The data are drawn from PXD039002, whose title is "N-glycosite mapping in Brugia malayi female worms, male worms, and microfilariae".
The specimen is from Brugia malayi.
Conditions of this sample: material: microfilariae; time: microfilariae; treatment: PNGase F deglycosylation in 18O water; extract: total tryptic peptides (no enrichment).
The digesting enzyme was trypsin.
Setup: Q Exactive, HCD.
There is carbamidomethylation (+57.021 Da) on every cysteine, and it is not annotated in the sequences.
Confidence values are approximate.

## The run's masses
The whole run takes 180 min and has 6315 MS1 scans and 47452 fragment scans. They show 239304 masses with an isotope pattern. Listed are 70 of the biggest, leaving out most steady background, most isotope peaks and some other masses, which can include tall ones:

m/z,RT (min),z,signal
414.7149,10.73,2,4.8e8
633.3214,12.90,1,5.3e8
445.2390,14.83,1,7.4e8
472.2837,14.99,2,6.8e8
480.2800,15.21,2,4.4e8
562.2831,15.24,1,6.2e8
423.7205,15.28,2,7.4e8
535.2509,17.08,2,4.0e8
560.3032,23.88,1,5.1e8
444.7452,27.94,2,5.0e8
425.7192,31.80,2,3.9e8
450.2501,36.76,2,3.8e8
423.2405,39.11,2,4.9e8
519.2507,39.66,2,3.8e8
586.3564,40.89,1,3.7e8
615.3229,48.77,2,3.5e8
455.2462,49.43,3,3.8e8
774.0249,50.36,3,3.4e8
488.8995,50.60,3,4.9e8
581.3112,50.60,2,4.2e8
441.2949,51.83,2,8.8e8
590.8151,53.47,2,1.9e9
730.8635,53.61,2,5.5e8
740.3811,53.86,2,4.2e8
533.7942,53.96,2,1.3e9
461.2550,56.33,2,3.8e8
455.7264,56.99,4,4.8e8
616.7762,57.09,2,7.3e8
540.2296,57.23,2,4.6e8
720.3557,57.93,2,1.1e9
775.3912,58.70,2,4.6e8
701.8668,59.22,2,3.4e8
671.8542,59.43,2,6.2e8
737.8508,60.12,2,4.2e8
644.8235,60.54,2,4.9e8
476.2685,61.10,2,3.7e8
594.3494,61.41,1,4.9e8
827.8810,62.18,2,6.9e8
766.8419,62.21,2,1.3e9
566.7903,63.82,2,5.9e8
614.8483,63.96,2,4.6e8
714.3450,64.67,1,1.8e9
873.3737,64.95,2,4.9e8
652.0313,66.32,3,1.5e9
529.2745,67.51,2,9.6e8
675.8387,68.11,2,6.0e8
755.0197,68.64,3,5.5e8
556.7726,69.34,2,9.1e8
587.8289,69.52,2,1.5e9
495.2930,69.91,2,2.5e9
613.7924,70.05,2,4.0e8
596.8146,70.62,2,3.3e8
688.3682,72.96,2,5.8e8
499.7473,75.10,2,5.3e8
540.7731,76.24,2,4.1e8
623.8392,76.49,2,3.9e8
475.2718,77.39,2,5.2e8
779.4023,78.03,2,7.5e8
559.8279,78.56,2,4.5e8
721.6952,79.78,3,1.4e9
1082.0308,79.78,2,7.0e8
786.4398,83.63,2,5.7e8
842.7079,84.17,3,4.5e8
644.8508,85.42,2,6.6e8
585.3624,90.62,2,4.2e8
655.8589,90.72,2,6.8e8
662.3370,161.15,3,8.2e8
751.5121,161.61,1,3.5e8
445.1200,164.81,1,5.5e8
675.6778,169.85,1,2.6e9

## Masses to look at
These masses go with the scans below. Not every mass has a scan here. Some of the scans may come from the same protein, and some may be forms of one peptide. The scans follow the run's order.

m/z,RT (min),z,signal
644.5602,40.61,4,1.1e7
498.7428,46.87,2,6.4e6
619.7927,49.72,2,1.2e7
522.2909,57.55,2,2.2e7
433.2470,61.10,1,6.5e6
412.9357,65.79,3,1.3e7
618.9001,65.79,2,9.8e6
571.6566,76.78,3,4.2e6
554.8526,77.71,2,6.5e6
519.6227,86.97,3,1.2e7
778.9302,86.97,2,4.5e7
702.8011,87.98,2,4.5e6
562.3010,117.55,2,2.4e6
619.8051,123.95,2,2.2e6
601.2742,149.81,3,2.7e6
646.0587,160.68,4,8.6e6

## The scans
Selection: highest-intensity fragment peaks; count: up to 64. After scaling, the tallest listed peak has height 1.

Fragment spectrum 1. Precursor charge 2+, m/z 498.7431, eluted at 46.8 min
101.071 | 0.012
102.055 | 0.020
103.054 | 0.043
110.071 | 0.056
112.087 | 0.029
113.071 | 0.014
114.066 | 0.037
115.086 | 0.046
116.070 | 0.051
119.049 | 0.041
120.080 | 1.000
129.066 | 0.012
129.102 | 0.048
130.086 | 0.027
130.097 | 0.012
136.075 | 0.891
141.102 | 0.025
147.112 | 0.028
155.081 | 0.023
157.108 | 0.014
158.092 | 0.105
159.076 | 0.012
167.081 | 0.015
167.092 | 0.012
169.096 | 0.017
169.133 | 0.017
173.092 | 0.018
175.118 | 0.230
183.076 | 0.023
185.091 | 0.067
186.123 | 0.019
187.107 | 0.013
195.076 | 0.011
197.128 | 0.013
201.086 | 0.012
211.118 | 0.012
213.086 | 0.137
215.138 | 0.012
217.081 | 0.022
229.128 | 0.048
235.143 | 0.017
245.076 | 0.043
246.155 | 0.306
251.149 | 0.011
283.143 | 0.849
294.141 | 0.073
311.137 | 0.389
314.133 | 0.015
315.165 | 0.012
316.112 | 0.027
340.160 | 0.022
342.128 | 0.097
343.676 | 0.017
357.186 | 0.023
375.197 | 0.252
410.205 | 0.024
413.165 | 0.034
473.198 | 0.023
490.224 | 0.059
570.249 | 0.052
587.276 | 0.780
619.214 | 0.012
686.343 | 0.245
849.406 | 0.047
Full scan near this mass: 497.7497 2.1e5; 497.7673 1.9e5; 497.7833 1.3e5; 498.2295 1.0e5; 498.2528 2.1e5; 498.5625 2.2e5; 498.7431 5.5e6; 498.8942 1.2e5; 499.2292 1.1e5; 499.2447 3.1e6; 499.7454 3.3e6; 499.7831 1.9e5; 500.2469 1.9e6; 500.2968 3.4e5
Proposed peptide: FYVPDEAR - 0.99
Protein: Large ribosomal subunit protein uL30 (bma-rpl-7, A0A0I9N3I6)
Fragment assignments: 102.055 Imm-E | 112.087 Imm-R-NH3 | 120.080 Imm-F | 136.075 Imm-Y | 157.108 y1-H2O | 158.092 y1-NH3 | 169.133 internal-VP-CO | 173.092 internal-EA-CO | 175.118 y1 | 183.076 internal-EA-H2O | 185.091 internal-PD-CO | 197.128 internal-VP | 201.086 internal-EA | 213.086 internal-PD | 217.081 internal-DE-CO | 229.128 y2-NH3 | 245.076 internal-DE | 246.155 y2 | 283.143 a2 | 294.141 y5(2+) | 311.137 b2 | 316.112 internal-DEA | 342.128 internal-PDE | 343.676 y6(2+) | 357.186 y3-H2O | 375.197 y3 | 410.205 b3 | 413.165 internal-PDEA | 473.198 y4-NH3 | 490.224 y4 | 570.249 y5-NH3 | 587.276 y5 | 686.343 y6 | 849.406 y7

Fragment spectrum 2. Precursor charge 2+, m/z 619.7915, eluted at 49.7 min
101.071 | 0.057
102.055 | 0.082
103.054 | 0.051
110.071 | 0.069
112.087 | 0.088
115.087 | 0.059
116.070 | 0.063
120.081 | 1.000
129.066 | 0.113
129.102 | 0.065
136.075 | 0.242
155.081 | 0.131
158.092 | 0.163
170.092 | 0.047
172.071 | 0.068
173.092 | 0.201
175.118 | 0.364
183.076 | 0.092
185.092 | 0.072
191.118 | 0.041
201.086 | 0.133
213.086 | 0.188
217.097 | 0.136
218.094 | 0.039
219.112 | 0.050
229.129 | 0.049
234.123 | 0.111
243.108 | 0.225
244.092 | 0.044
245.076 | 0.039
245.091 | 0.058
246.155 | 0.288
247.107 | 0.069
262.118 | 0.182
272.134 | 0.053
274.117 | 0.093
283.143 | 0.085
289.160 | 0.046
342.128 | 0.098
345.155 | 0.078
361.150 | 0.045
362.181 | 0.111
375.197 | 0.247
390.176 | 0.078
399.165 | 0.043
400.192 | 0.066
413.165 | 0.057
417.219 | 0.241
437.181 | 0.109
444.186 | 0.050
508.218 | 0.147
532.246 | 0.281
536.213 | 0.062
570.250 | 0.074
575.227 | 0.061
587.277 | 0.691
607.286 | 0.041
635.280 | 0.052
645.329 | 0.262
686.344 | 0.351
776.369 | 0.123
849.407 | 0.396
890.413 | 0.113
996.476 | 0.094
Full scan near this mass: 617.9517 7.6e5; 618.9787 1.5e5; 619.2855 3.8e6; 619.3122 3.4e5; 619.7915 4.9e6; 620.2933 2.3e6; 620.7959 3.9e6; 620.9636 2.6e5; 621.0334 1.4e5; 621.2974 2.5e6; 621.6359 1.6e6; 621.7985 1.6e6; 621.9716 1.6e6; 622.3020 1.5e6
Against scan 1, the neutral mass is about 242.10 Da heavier. Shared peaks include that scan's y1, y2, y3, y5, y6 and y7.
Proposed peptide: AGNFYVPDEAR - 0.99
Protein: Large ribosomal subunit protein uL30 (bma-rpl-7, A0A0I9N3I6)
Fragment assignments: 101.071 a2 | 102.055 Imm-E | 112.087 Imm-R-NH3 | 120.081 Imm-F | 129.066 b2 | 136.075 Imm-Y | 158.092 y1-NH3 | 172.071 internal-GN | 173.092 internal-EA-CO | 175.118 y1 | 183.076 internal-EA-H2O | 185.092 internal-PD-CO | 201.086 internal-EA | 213.086 internal-PD | 229.129 y2-NH3 | 234.123 internal-NF-CO | 243.108 b3 | 245.076 internal-DE | 246.155 y2 | 262.118 internal-NF | 342.128 internal-PDE | 362.181 a4 | 375.197 y3 | 390.176 b4 | 413.165 internal-PDEA | 536.213 b5-NH3 | 570.250 y5-NH3 | 587.277 y5 | 635.280 b6-NH3 | 686.344 y6 | 849.407 y7 | 996.476 y8

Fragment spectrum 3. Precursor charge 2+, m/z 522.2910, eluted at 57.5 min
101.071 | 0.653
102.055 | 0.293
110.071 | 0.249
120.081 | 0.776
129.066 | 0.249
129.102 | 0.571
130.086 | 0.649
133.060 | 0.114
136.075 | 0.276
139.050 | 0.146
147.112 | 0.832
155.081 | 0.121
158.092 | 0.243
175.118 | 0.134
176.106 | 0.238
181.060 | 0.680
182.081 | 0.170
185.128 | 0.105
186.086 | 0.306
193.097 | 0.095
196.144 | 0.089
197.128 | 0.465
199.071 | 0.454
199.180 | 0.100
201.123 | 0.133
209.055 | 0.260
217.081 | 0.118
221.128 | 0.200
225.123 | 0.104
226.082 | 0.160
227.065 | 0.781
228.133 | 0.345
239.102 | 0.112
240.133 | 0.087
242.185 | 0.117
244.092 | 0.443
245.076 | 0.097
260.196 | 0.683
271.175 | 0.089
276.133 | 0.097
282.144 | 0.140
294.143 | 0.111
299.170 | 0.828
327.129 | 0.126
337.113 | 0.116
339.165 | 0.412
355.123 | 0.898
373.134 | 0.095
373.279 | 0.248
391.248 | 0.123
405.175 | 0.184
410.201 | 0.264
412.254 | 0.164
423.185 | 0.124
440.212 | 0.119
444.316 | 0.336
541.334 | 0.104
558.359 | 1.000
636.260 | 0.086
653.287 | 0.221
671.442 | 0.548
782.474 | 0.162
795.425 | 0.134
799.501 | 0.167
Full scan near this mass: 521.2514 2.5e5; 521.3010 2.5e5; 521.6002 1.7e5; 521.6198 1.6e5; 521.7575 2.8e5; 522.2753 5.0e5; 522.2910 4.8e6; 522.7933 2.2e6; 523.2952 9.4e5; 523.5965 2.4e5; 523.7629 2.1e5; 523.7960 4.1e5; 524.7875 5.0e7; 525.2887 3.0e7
Proposed peptide: EDQINALLK - 0.99
Protein: Large ribosomal subunit protein uL30 (bma-rpl-7, A0A0I9N3I6)
Fragment assignments: 101.071 Imm-Q | 102.055 a1 | 129.102 y1-H2O | 130.086 y1-NH3 | 147.112 y1 | 217.081 a2 | 227.065 b2-H2O | 242.185 y2-H2O | 245.076 b2 | 260.196 y2 | 299.170 internal-INA | 355.123 b3-H2O | 373.134 b3 | 373.279 y3 | 412.254 internal-INAL | 444.316 y4 | 541.334 y5-NH3 | 558.359 y5 | 653.287 b6-H2O | 671.442 y6 | 782.474 y7-NH3 | 799.501 y7

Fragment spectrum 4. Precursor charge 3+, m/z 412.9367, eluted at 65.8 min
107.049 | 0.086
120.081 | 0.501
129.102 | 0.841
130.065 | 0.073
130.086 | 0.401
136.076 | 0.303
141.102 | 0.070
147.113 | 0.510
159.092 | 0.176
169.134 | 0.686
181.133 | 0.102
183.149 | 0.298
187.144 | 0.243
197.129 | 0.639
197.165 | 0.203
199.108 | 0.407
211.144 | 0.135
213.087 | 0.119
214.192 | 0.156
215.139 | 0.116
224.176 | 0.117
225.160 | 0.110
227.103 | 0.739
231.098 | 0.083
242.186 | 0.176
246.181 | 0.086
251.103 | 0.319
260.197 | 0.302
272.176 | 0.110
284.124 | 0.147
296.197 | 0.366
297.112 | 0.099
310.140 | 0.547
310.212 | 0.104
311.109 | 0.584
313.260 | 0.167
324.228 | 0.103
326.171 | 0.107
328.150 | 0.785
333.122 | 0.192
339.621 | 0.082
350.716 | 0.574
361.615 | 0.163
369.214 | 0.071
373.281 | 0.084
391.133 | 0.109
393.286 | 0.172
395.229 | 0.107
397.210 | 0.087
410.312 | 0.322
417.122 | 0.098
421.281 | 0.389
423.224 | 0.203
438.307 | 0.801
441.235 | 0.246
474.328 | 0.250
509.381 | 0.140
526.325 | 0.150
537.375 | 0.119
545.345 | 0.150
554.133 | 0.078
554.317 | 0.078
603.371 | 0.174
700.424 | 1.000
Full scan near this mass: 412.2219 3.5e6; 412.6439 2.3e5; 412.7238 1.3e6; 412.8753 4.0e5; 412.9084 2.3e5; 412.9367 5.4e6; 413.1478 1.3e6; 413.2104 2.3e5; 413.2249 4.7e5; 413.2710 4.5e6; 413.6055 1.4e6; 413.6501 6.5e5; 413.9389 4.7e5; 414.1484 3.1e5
Proposed peptide: KLPVVPETILK - 0.99
Protein: Large ribosomal subunit protein uL30 (bma-rpl-7, A0A0I9N3I6)
Fragment assignments: 129.102 y1-H2O | 130.086 y1-NH3 | 147.113 y1 | 187.144 y3(2+) | 211.144 b4-NH3(2+) | 214.192 a2 | 224.176 b2-H2O | 225.160 b2-NH3 | 242.186 b2 | 260.197 y2 | 296.197 internal-PVV | 310.140 internal-PET-H2O | 310.212 internal-LPV | 326.171 internal-VPE | 328.150 internal-PET | 350.716 y6(2+) | 373.281 y3 | 410.312 a4 | 421.281 b4-NH3 | 438.307 b4 | 441.235 internal-PETI | 474.328 y4 | 509.381 a5 | 537.375 b5 | 554.317 internal-PETIL | 603.371 y5 | 700.424 y6

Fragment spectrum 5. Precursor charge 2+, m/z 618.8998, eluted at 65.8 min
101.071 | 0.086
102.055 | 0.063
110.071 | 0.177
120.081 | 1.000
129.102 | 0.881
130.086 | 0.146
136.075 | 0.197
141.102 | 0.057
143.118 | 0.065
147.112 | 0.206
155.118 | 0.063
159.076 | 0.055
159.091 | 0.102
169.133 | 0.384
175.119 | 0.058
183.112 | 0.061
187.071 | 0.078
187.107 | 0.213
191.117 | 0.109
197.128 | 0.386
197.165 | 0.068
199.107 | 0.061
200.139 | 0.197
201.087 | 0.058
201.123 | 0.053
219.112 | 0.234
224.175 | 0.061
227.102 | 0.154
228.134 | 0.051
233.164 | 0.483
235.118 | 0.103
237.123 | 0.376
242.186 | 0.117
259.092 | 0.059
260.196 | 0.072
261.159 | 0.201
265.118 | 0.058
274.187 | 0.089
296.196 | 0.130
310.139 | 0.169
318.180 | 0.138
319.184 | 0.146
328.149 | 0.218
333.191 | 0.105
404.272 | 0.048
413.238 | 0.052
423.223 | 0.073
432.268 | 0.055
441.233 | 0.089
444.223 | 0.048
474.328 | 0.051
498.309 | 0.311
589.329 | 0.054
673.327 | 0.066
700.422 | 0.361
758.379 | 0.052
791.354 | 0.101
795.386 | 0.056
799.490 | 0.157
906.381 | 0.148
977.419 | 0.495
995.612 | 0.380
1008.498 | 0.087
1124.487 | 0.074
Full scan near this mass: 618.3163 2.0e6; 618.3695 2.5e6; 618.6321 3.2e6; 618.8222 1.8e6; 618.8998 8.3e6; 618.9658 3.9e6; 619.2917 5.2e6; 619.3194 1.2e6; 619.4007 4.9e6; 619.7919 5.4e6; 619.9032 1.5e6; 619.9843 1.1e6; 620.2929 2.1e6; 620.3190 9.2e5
Same neutral mass as scan 4, in a different charge state and at about the same time. The peaks in common include that scan's b2, y1, y2, y4 and y6.
Proposed peptide: KLPVVPETILK - 0.99
Protein: Large ribosomal subunit protein uL30 (bma-rpl-7, A0A0I9N3I6)
Fragment assignments: 102.055 Imm-E | 129.102 y1-H2O | 130.086 y1-NH3 | 147.112 y1 | 224.175 b2-H2O | 242.186 b2 | 260.196 y2 | 474.328 y4 | 498.309 y9(2+) | 700.422 y6 | 799.490 y7 | 995.612 y9
Probable co-eluting peptide: LFADAEEEWK/2 at m/z 619.29, with 261.159 b2 | 333.191 y2 | 791.354 y6 | 906.381 y7 | 977.419 y8 | 1124.487 y9

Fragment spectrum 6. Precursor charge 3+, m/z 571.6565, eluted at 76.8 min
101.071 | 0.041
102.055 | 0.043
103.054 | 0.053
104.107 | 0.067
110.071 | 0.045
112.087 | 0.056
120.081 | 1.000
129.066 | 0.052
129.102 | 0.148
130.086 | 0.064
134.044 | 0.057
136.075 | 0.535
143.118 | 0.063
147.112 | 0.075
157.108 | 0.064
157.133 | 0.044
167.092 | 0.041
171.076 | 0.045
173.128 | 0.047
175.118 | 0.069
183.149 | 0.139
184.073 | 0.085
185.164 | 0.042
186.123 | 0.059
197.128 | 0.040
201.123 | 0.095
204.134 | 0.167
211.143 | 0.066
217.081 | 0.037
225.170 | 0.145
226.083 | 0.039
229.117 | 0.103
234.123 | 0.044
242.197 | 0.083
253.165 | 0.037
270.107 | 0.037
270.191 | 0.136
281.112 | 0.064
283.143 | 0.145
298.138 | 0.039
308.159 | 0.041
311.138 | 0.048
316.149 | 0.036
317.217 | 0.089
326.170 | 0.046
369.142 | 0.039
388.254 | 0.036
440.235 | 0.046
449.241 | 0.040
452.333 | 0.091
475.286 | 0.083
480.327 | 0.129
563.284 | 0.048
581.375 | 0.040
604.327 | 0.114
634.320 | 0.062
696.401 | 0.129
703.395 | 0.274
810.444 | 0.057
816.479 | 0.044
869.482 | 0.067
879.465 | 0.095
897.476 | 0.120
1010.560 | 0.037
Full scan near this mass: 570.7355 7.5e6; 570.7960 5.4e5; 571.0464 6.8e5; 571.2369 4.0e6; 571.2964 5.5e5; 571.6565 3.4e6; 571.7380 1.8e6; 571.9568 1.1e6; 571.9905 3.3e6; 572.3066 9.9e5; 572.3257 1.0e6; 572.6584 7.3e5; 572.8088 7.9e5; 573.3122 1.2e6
Proposed peptide: RIPITDNSIVESALGK - 0.99
Protein: Large ribosomal subunit protein uL30 (bma-rpl-7, A0A0I9N3I6)
Fragment assignments: 102.055 Imm-E | 112.087 Imm-R-NH3 | 129.102 y1-H2O | 130.086 y1-NH3 | 147.112 y1 | 175.118 b3-H2O(2+) | 186.123 y2-H2O | 204.134 y2 | 242.197 a2 | 253.165 b2-NH3 | 270.191 b2 | 298.138 internal-VES-H2O | 316.149 internal-VES | 317.217 y3 | 388.254 y4 | 440.235 b8-H2O(2+) | 449.241 b8(2+) | 452.333 a4 | 475.286 y5 | 480.327 b4 | 581.375 b5 | 604.327 y6 | 696.401 b6 | 703.395 y7 | 810.444 b7 | 816.479 y8 | 869.482 a8 | 879.465 b8-H2O | 897.476 b8 | 1010.560 b9

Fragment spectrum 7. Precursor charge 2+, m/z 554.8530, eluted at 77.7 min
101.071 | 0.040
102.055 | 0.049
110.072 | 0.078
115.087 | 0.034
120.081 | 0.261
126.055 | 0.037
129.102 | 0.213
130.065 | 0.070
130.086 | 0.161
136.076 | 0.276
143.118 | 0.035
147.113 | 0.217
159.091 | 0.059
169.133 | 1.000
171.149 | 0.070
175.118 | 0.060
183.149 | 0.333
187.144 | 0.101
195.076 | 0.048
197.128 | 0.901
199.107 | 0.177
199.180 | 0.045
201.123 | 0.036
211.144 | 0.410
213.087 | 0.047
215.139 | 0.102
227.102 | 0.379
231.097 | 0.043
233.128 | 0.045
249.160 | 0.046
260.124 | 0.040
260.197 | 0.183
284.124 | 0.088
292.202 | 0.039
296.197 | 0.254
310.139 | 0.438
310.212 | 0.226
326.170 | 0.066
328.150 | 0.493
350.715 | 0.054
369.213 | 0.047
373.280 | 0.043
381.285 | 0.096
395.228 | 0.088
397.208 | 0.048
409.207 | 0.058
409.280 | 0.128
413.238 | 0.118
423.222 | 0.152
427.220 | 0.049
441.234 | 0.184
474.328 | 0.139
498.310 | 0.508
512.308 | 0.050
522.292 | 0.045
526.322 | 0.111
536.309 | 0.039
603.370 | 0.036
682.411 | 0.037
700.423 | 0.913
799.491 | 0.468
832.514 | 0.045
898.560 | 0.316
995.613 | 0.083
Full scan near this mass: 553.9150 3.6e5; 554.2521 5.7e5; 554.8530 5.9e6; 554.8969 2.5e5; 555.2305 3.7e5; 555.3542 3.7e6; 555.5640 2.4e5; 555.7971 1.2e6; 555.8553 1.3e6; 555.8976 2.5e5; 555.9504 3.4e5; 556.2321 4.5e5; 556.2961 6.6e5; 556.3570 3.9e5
Relative to scan 5, this peptide measures about 128.09 Da lighter. Recurring here: that scan's y1, y2, y4, y6, y7, y9 and y9(2+).
Proposed peptide: LPVVPETILK - 0.99
Protein: Large ribosomal subunit protein uL30 (bma-rpl-7, A0A0I9N3I6)
Fragment assignments: 102.055 Imm-E | 129.102 y1-H2O | 130.086 y1-NH3 | 147.113 y1 | 183.149 a2 | 211.144 b2 | 260.197 y2 | 292.202 b3-H2O | 296.197 internal-PVV | 310.139 internal-PET-H2O | 310.212 b3 | 326.170 internal-VPE | 328.150 internal-PET | 350.715 y6(2+) | 373.280 y3 | 381.285 a4 | 409.280 b4 | 427.220 internal-VPET | 441.234 internal-PETI | 474.328 y4 | 498.310 y9(2+) | 522.292 internal-PVVPE | 603.370 y5 | 682.411 y6-H2O | 700.423 y6 | 799.491 y7 | 898.560 y8 | 995.613 y9

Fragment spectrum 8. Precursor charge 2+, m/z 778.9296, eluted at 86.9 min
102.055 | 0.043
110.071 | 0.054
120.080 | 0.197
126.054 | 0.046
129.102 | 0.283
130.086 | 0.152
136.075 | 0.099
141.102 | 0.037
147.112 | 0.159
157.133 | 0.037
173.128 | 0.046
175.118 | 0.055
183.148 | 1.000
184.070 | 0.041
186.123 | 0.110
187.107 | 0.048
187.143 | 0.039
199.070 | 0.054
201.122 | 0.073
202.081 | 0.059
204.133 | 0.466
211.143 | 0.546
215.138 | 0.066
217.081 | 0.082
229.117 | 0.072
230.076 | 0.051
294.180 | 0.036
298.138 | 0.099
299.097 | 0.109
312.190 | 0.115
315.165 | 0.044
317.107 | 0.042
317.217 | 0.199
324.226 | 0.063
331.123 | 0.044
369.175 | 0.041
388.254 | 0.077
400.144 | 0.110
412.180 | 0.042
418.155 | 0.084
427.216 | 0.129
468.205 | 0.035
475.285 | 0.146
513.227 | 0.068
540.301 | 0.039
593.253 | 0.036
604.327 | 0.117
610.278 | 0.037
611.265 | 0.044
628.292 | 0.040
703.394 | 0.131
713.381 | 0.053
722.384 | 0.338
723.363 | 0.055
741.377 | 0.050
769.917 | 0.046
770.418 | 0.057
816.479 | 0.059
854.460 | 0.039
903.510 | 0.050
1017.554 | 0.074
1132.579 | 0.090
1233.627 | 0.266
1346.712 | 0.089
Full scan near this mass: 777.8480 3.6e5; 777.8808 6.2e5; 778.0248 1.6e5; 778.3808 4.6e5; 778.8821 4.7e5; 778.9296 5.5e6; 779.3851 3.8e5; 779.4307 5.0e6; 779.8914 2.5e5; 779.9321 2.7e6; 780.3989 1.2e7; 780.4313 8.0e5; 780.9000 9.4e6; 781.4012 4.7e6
Relative to scan 6, the neutral mass is about 156.10 Da lighter. Recurring here: scan 6's y1, y2, y3, y4, y5, y6, y7 and y8. Shifted by that mass: that scan's b4 to 324.226 (b3 here), b6 to 540.301 (b5 here), b8 to 741.377 (b7 here), b9 to 854.460 (b8 here).
Proposed peptide: IPITDNSIVESALGK - 0.99
Protein: Large ribosomal subunit protein uL30 (bma-rpl-7, A0A0I9N3I6)
Fragment assignments: 102.055 Imm-E | 129.102 y1-H2O | 130.086 y1-NH3 | 147.112 y1 | 173.128 internal-SI-CO | 183.148 a2 | 184.070 internal-NS-H2O | 186.123 y2-H2O | 187.107 y2-NH3 | 187.143 internal-IT-CO | 199.070 internal-TD-H2O | 201.122 internal-SI | 202.081 internal-NS | 204.133 y2 | 211.143 b2 | 215.138 internal-IT | 217.081 internal-TD | 229.117 internal-VE | 230.076 internal-DN | 294.180 internal-PIT-H2O | 299.097 internal-DNS-H2O | 312.190 internal-PIT | 315.165 internal-NSI | 317.107 internal-DNS | 317.217 y3 | 324.226 b3 | 331.123 internal-TDN | 388.254 y4 | 418.155 internal-TDNS | 427.216 internal-PITD | 475.285 y5 | 540.301 b5 | 604.327 y6 | 628.292 internal-PITDNS | 703.394 y7 | 713.381 y14-H2O(2+) | 722.384 y14(2+) | 723.363 b7-H2O | 741.377 b7 | 769.917 precursor-H2O(2+) | 770.418 precursor-NH3(2+) | 816.479 y8 | 854.460 b8 | 903.510 y9 | 1017.554 y10 | 1132.579 y11 | 1233.627 y12 | 1346.712 y13

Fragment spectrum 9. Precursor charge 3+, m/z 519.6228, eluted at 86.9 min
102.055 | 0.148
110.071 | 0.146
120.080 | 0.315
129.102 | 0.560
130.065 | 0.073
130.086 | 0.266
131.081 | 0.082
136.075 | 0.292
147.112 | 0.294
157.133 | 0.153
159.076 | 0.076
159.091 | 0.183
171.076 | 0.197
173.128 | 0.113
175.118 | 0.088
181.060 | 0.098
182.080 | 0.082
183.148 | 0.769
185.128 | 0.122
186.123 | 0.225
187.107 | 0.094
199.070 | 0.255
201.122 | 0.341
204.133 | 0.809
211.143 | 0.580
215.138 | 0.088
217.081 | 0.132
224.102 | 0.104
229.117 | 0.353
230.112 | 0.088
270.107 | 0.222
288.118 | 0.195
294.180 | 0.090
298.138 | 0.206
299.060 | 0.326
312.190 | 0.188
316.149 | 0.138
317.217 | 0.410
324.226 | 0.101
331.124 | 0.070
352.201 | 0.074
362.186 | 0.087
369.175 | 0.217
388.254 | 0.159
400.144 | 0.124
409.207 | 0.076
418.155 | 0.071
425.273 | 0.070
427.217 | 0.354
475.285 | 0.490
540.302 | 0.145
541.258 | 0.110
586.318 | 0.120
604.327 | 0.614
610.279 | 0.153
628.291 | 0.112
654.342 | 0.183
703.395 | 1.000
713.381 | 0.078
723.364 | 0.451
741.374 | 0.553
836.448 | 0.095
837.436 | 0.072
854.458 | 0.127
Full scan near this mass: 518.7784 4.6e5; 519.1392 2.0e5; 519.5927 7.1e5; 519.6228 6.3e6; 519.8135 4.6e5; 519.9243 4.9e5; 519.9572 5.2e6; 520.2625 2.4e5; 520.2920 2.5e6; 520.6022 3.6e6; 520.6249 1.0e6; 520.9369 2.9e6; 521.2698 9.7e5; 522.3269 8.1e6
Same neutral mass as scan 8, at another charge and at about the same time. Shared peaks include that scan's b8, y1, y2, y3, y4, y5, y6 and y7.
Proposed peptide: IPITDNSIVESALGK - 0.95
Protein: Large ribosomal subunit protein uL30 (bma-rpl-7, A0A0I9N3I6)
Fragment assignments: 102.055 Imm-E | 129.102 y1-H2O | 130.086 y1-NH3 | 131.081 internal-SA-CO | 147.112 y1 | 157.133 internal-AL-CO | 159.076 internal-SA | 173.128 internal-SI-CO | 183.148 a2 | 185.128 internal-AL | 186.123 y2-H2O | 187.107 y2-NH3 | 199.070 internal-TD-H2O | 201.122 internal-SI | 204.133 y2 | 211.143 b2 | 215.138 internal-IT | 217.081 internal-TD | 229.117 internal-VE | 270.107 internal-ESA-H2O | 288.118 internal-ESA | 294.180 internal-PIT-H2O | 298.138 internal-VES-H2O | 312.190 internal-PIT | 316.149 internal-VES | 317.217 y3 | 324.226 b3 | 331.124 internal-TDN | 352.201 y7(2+) | 388.254 y4 | 418.155 internal-TDNS | 425.273 b4 | 427.217 internal-PITD | 475.285 y5 | 540.302 b5 | 541.258 internal-PITDN | 586.318 y6-H2O | 604.327 y6 | 628.291 internal-PITDNS | 654.342 b6 | 703.395 y7 | 713.381 y14-H2O(2+) | 723.364 b7-H2O | 741.374 b7 | 836.448 b8-H2O | 837.436 b8-NH3 | 854.458 b8

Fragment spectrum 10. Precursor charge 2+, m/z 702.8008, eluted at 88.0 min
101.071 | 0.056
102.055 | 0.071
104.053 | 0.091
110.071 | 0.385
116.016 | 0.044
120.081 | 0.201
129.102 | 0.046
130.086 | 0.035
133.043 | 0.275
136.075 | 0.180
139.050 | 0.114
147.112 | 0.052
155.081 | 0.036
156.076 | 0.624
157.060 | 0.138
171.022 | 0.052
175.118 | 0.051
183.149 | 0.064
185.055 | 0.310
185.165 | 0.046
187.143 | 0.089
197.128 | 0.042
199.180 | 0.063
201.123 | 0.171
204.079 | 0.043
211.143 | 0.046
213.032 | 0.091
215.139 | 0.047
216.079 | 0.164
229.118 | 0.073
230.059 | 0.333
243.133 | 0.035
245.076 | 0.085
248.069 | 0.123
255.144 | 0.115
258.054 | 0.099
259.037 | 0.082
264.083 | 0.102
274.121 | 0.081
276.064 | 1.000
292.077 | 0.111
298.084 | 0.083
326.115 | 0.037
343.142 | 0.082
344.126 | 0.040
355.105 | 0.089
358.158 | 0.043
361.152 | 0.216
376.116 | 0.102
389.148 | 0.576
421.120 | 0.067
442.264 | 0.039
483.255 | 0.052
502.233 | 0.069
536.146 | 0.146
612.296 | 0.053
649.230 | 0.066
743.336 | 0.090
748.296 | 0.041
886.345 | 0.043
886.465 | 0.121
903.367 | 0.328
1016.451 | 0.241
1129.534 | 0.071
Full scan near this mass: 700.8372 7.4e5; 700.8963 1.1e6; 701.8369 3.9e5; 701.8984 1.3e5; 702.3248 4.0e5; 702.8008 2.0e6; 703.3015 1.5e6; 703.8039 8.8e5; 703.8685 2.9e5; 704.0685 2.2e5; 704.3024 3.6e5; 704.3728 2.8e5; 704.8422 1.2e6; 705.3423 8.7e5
Proposed peptide: CDIICMEDLVH - 0.99
Protein: Large ribosomal subunit protein uL30 (bma-rpl-7, A0A0I9N3I6)
Fragment assignments: 102.055 Imm-E | 104.053 Imm-M | 110.071 Imm-H | 133.043 a1 | 156.076 y1 | 201.123 internal-DI-CO | 229.118 internal-DI | 245.076 internal-ED | 248.069 a2 | 255.144 y2 | 258.054 b2-H2O | 264.083 internal-CM-CO | 274.121 internal-IC | 276.064 b2 | 292.077 internal-CM | 358.158 internal-EDL | 361.152 a3 | 376.116 internal-MED | 389.148 b3 | 421.120 internal-CME | 483.255 y4 | 502.233 b4 | 536.146 internal-CMED | 612.296 y5 | 743.336 y6 | 903.367 y7 | 1016.451 y8 | 1129.534 y9

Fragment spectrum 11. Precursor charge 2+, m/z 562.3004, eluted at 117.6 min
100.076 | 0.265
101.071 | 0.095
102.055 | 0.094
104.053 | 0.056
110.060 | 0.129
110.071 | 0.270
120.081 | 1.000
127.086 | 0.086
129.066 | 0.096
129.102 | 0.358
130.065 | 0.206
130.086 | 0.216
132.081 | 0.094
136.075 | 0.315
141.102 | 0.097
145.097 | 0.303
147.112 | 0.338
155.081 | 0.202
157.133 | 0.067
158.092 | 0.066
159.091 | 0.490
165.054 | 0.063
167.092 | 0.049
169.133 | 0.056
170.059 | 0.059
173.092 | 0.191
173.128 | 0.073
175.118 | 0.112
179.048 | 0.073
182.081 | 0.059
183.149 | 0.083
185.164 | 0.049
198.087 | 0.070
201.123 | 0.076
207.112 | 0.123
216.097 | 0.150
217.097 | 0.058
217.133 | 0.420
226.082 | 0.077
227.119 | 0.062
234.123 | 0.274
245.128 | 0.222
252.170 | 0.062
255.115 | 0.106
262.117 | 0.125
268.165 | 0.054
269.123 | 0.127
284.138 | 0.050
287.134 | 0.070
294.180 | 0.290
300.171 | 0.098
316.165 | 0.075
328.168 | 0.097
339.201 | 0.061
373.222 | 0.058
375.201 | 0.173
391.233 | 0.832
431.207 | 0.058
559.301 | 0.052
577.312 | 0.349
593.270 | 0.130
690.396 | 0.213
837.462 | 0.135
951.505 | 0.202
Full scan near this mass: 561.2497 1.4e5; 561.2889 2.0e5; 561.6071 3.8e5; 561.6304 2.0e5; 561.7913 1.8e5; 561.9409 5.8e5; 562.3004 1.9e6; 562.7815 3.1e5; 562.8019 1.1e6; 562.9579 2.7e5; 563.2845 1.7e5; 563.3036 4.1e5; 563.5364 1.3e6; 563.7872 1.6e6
Proposed peptide: ATNFLWPFK - 0.99
Protein: Large ribosomal subunit protein uL30 (bma-rpl-7, A0A0I9N3I6)
Fragment assignments: 120.081 Imm-F | 129.102 y1-H2O | 130.086 y1-NH3 | 145.097 a2 | 147.112 y1 | 155.081 b2-H2O | 159.091 Imm-W | 173.092 b2 | 198.087 internal-TN-H2O | 216.097 internal-TN | 217.133 internal-PF-CO | 234.123 internal-NF-CO | 245.128 internal-PF | 262.117 internal-NF | 269.123 b3-H2O | 284.138 internal-WP | 287.134 b3 | 294.180 y2 | 300.171 internal-LW | 373.222 y3-H2O | 375.201 internal-NFL | 391.233 y3 | 431.207 internal-WPF | 559.301 y4-H2O | 577.312 y4 | 690.396 y5 | 837.462 y6 | 951.505 y7

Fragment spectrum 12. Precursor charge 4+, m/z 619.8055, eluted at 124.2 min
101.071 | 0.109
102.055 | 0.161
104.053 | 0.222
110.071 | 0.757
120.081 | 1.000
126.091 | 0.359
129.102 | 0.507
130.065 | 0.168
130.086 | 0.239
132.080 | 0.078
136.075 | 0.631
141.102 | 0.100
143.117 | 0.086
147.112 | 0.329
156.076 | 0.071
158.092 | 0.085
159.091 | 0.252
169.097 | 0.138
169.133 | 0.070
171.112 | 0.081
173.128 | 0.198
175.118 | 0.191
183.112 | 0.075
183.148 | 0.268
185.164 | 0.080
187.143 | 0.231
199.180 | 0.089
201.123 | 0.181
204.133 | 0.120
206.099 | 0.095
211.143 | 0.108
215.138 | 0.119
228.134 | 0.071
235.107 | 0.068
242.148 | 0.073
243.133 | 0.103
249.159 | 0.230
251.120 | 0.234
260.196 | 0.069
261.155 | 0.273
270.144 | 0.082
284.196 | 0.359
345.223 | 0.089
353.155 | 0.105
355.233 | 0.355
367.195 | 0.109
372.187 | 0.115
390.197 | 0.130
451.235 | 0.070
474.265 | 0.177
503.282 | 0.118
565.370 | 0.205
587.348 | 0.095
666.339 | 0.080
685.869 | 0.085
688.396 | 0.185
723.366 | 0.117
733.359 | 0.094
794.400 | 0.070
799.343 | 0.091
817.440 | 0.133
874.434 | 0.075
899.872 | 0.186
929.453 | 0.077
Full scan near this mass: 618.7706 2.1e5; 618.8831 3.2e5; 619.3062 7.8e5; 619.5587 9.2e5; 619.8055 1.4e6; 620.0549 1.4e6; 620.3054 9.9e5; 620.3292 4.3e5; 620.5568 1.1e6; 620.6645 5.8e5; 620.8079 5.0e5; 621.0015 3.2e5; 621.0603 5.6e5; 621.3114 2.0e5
Proposed peptide: TNHFVEGGDFGNREDQINALLK selected as M+2 - 0.20; or TNHFVEGGDFGNREDQIN[Deamidated]ALLK selected as M+1 - 0.15; or TNHFVEGGDFGN[Deamidated]REDQINALLK selected as M+1 - 0.15; or TNHFVEGGDFGNREDQ[Deamidated]INALLK selected as M+1 - 0.05
The 1 Da shift has two readings: isotope or deamidation.
Protein: Large ribosomal subunit protein uL30 (bma-rpl-7, A0A0I9N3I6), if the peptide is right
Fragment assignments (best match): 101.071 Imm-Q | 102.055 Imm-E | 110.071 Imm-H | 120.081 Imm-F | 129.102 y1-H2O | 130.086 y1-NH3 | 147.112 y1 | 187.143 y3(2+) | 260.196 y2 | 353.155 b3 | 685.869 y12(2+) | 929.453 y17-H2O(2+)

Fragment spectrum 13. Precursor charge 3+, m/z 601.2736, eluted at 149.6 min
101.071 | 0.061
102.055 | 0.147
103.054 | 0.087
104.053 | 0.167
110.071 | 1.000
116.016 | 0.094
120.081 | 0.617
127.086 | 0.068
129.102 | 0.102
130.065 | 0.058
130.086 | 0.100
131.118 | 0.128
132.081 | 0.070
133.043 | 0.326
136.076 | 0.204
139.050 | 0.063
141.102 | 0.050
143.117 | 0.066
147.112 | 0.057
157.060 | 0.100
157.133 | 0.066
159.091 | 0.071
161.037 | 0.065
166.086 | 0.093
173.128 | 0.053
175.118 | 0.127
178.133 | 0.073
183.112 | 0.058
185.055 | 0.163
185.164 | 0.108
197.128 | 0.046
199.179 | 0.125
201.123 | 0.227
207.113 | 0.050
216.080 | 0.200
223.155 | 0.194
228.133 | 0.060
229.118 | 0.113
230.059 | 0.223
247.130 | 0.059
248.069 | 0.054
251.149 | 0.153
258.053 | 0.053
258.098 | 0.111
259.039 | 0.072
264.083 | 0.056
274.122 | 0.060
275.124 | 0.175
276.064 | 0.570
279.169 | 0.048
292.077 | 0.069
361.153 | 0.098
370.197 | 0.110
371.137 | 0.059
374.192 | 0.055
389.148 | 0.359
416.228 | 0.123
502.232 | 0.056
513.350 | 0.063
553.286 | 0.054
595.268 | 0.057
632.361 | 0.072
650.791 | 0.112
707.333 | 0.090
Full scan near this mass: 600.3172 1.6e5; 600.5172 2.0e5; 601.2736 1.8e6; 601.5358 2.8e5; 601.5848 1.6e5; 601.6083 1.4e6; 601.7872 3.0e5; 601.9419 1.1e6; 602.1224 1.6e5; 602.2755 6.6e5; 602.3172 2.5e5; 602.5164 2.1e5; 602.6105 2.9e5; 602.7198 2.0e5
Against scan 10, this peptide measures about 397.21 Da heavier. The peaks in common include that scan's b2, b3 and b4. Moved by the same mass: scan 10's y1 to 553.286 (y4 here).
Proposed peptide: CDIICMEDLVHHIF - 0.99
Protein: Large ribosomal subunit protein uL30 (bma-rpl-7, A0A0I9N3I6)
Fragment assignments: 102.055 Imm-E | 104.053 Imm-M | 110.071 Imm-H | 120.081 Imm-F | 133.043 a1 | 166.086 y1 | 201.123 internal-DI-CO | 223.155 internal-HI-CO | 229.118 internal-DI | 247.130 internal-HH-CO | 248.069 a2 | 251.149 internal-HI | 258.053 b2-H2O | 264.083 internal-CM-CO | 274.122 internal-IC | 275.124 internal-HH | 276.064 b2 | 279.169 y2 | 292.077 internal-CM | 361.153 a3 | 371.137 b3-H2O | 374.192 internal-VHH | 389.148 b3 | 416.228 y3 | 502.232 b4 | 553.286 y4 | 595.268 precursor-H2O(3+) | 650.791 y10(2+) | 707.333 y11(2+)

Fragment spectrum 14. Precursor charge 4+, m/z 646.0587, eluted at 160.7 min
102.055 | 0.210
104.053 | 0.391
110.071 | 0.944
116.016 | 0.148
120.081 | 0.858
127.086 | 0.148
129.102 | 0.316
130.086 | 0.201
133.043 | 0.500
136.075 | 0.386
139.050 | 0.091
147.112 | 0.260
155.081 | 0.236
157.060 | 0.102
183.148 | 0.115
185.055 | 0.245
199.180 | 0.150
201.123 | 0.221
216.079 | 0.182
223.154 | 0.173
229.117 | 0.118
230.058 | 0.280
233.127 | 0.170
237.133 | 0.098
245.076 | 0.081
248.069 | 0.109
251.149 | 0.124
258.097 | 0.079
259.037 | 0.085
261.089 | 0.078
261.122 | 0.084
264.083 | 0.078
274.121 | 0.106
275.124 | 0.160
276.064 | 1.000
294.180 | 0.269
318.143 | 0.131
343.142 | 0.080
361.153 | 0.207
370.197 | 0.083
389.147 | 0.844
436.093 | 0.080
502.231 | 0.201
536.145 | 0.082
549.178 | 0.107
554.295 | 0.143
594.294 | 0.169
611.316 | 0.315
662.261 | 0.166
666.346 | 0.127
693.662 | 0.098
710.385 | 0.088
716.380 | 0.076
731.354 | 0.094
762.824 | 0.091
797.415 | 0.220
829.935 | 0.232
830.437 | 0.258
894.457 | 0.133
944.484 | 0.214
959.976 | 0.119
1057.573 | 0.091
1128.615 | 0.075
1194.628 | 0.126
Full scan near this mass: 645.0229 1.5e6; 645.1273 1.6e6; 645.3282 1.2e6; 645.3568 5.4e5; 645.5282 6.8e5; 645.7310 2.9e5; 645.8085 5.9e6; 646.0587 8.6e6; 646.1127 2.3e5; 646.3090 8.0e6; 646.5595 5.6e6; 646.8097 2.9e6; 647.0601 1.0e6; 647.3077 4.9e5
Proposed peptide: CDIICMEDLVHHIFSVGPYFK selected as M+1 - 0.99
Protein: Large ribosomal subunit protein uL30 (bma-rpl-7, A0A0I9N3I6)
Fragment assignments: 102.055 Imm-E | 104.053 Imm-M | 110.071 Imm-H | 120.081 Imm-F | 127.086 internal-GP-CO | 129.102 y1-H2O | 130.086 y1-NH3 | 133.043 a1 | 136.075 Imm-Y | 147.112 y1 | 155.081 internal-GP | 201.123 internal-DI-CO | 223.154 internal-HI-CO | 229.117 internal-DI | 233.127 internal-PY-CO | 237.133 internal-VH | 245.076 internal-ED | 248.069 a2 | 251.149 internal-HI | 261.089 internal-ME | 261.122 internal-PY | 274.121 internal-IC | 275.124 internal-HH | 276.064 b2 | 294.180 y2 | 318.143 internal-GPY | 361.153 a3 | 389.147 b3 | 502.231 b4 | 536.145 internal-CMED | 554.295 y4 | 594.294 y5-NH3 | 611.316 y5 | 662.261 b5 | 666.346 y11(2+) | 693.662 y17(3+) | 710.385 y6 | 731.354 y18(3+) | 797.415 y7 | 829.935 y14(2+) | 830.437 y14(2+) isotope | 894.457 y15(2+) | 944.484 y8 | 959.976 y16(2+) | 1057.573 y9 | 1194.628 y10

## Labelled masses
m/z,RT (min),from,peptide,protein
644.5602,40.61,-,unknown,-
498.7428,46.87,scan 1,FYVPDEAR,bma-rpl-7
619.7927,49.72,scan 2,AGNFYVPDEAR,bma-rpl-7
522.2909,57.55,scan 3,EDQINALLK,bma-rpl-7
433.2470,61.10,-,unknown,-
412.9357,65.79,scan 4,KLPVVPETILK,bma-rpl-7
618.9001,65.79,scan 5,KLPVVPETILK,bma-rpl-7
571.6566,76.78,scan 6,RIPITDNSIVESALGK,bma-rpl-7
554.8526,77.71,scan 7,LPVVPETILK,bma-rpl-7
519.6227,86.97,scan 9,IPITDNSIVESALGK,bma-rpl-7
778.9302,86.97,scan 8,IPITDNSIVESALGK,bma-rpl-7
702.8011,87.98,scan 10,CDIICMEDLVH,bma-rpl-7
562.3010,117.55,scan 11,ATNFLWPFK,bma-rpl-7
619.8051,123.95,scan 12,TNHFVEGGDFGNREDQINALLK selected as M+2 (only a guess),"bma-rpl-7, if the peptide is right"
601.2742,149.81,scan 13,CDIICMEDLVHHIF,bma-rpl-7
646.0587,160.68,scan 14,CDIICMEDLVHHIFSVGPYFK selected as M+1,bma-rpl-7

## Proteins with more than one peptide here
- Scans 1, 2, 3, 4, 5, 6, 7, 8, 9, 10, 11, 13 and 14: 11 peptides of Large ribosomal subunit protein uL30 (bma-rpl-7, A0A0I9N3I6). These scans cover residues 11-21, 79-89, 167-203, 205-213 and 238-246 of its 249 residues. Scan 12 may belong here too.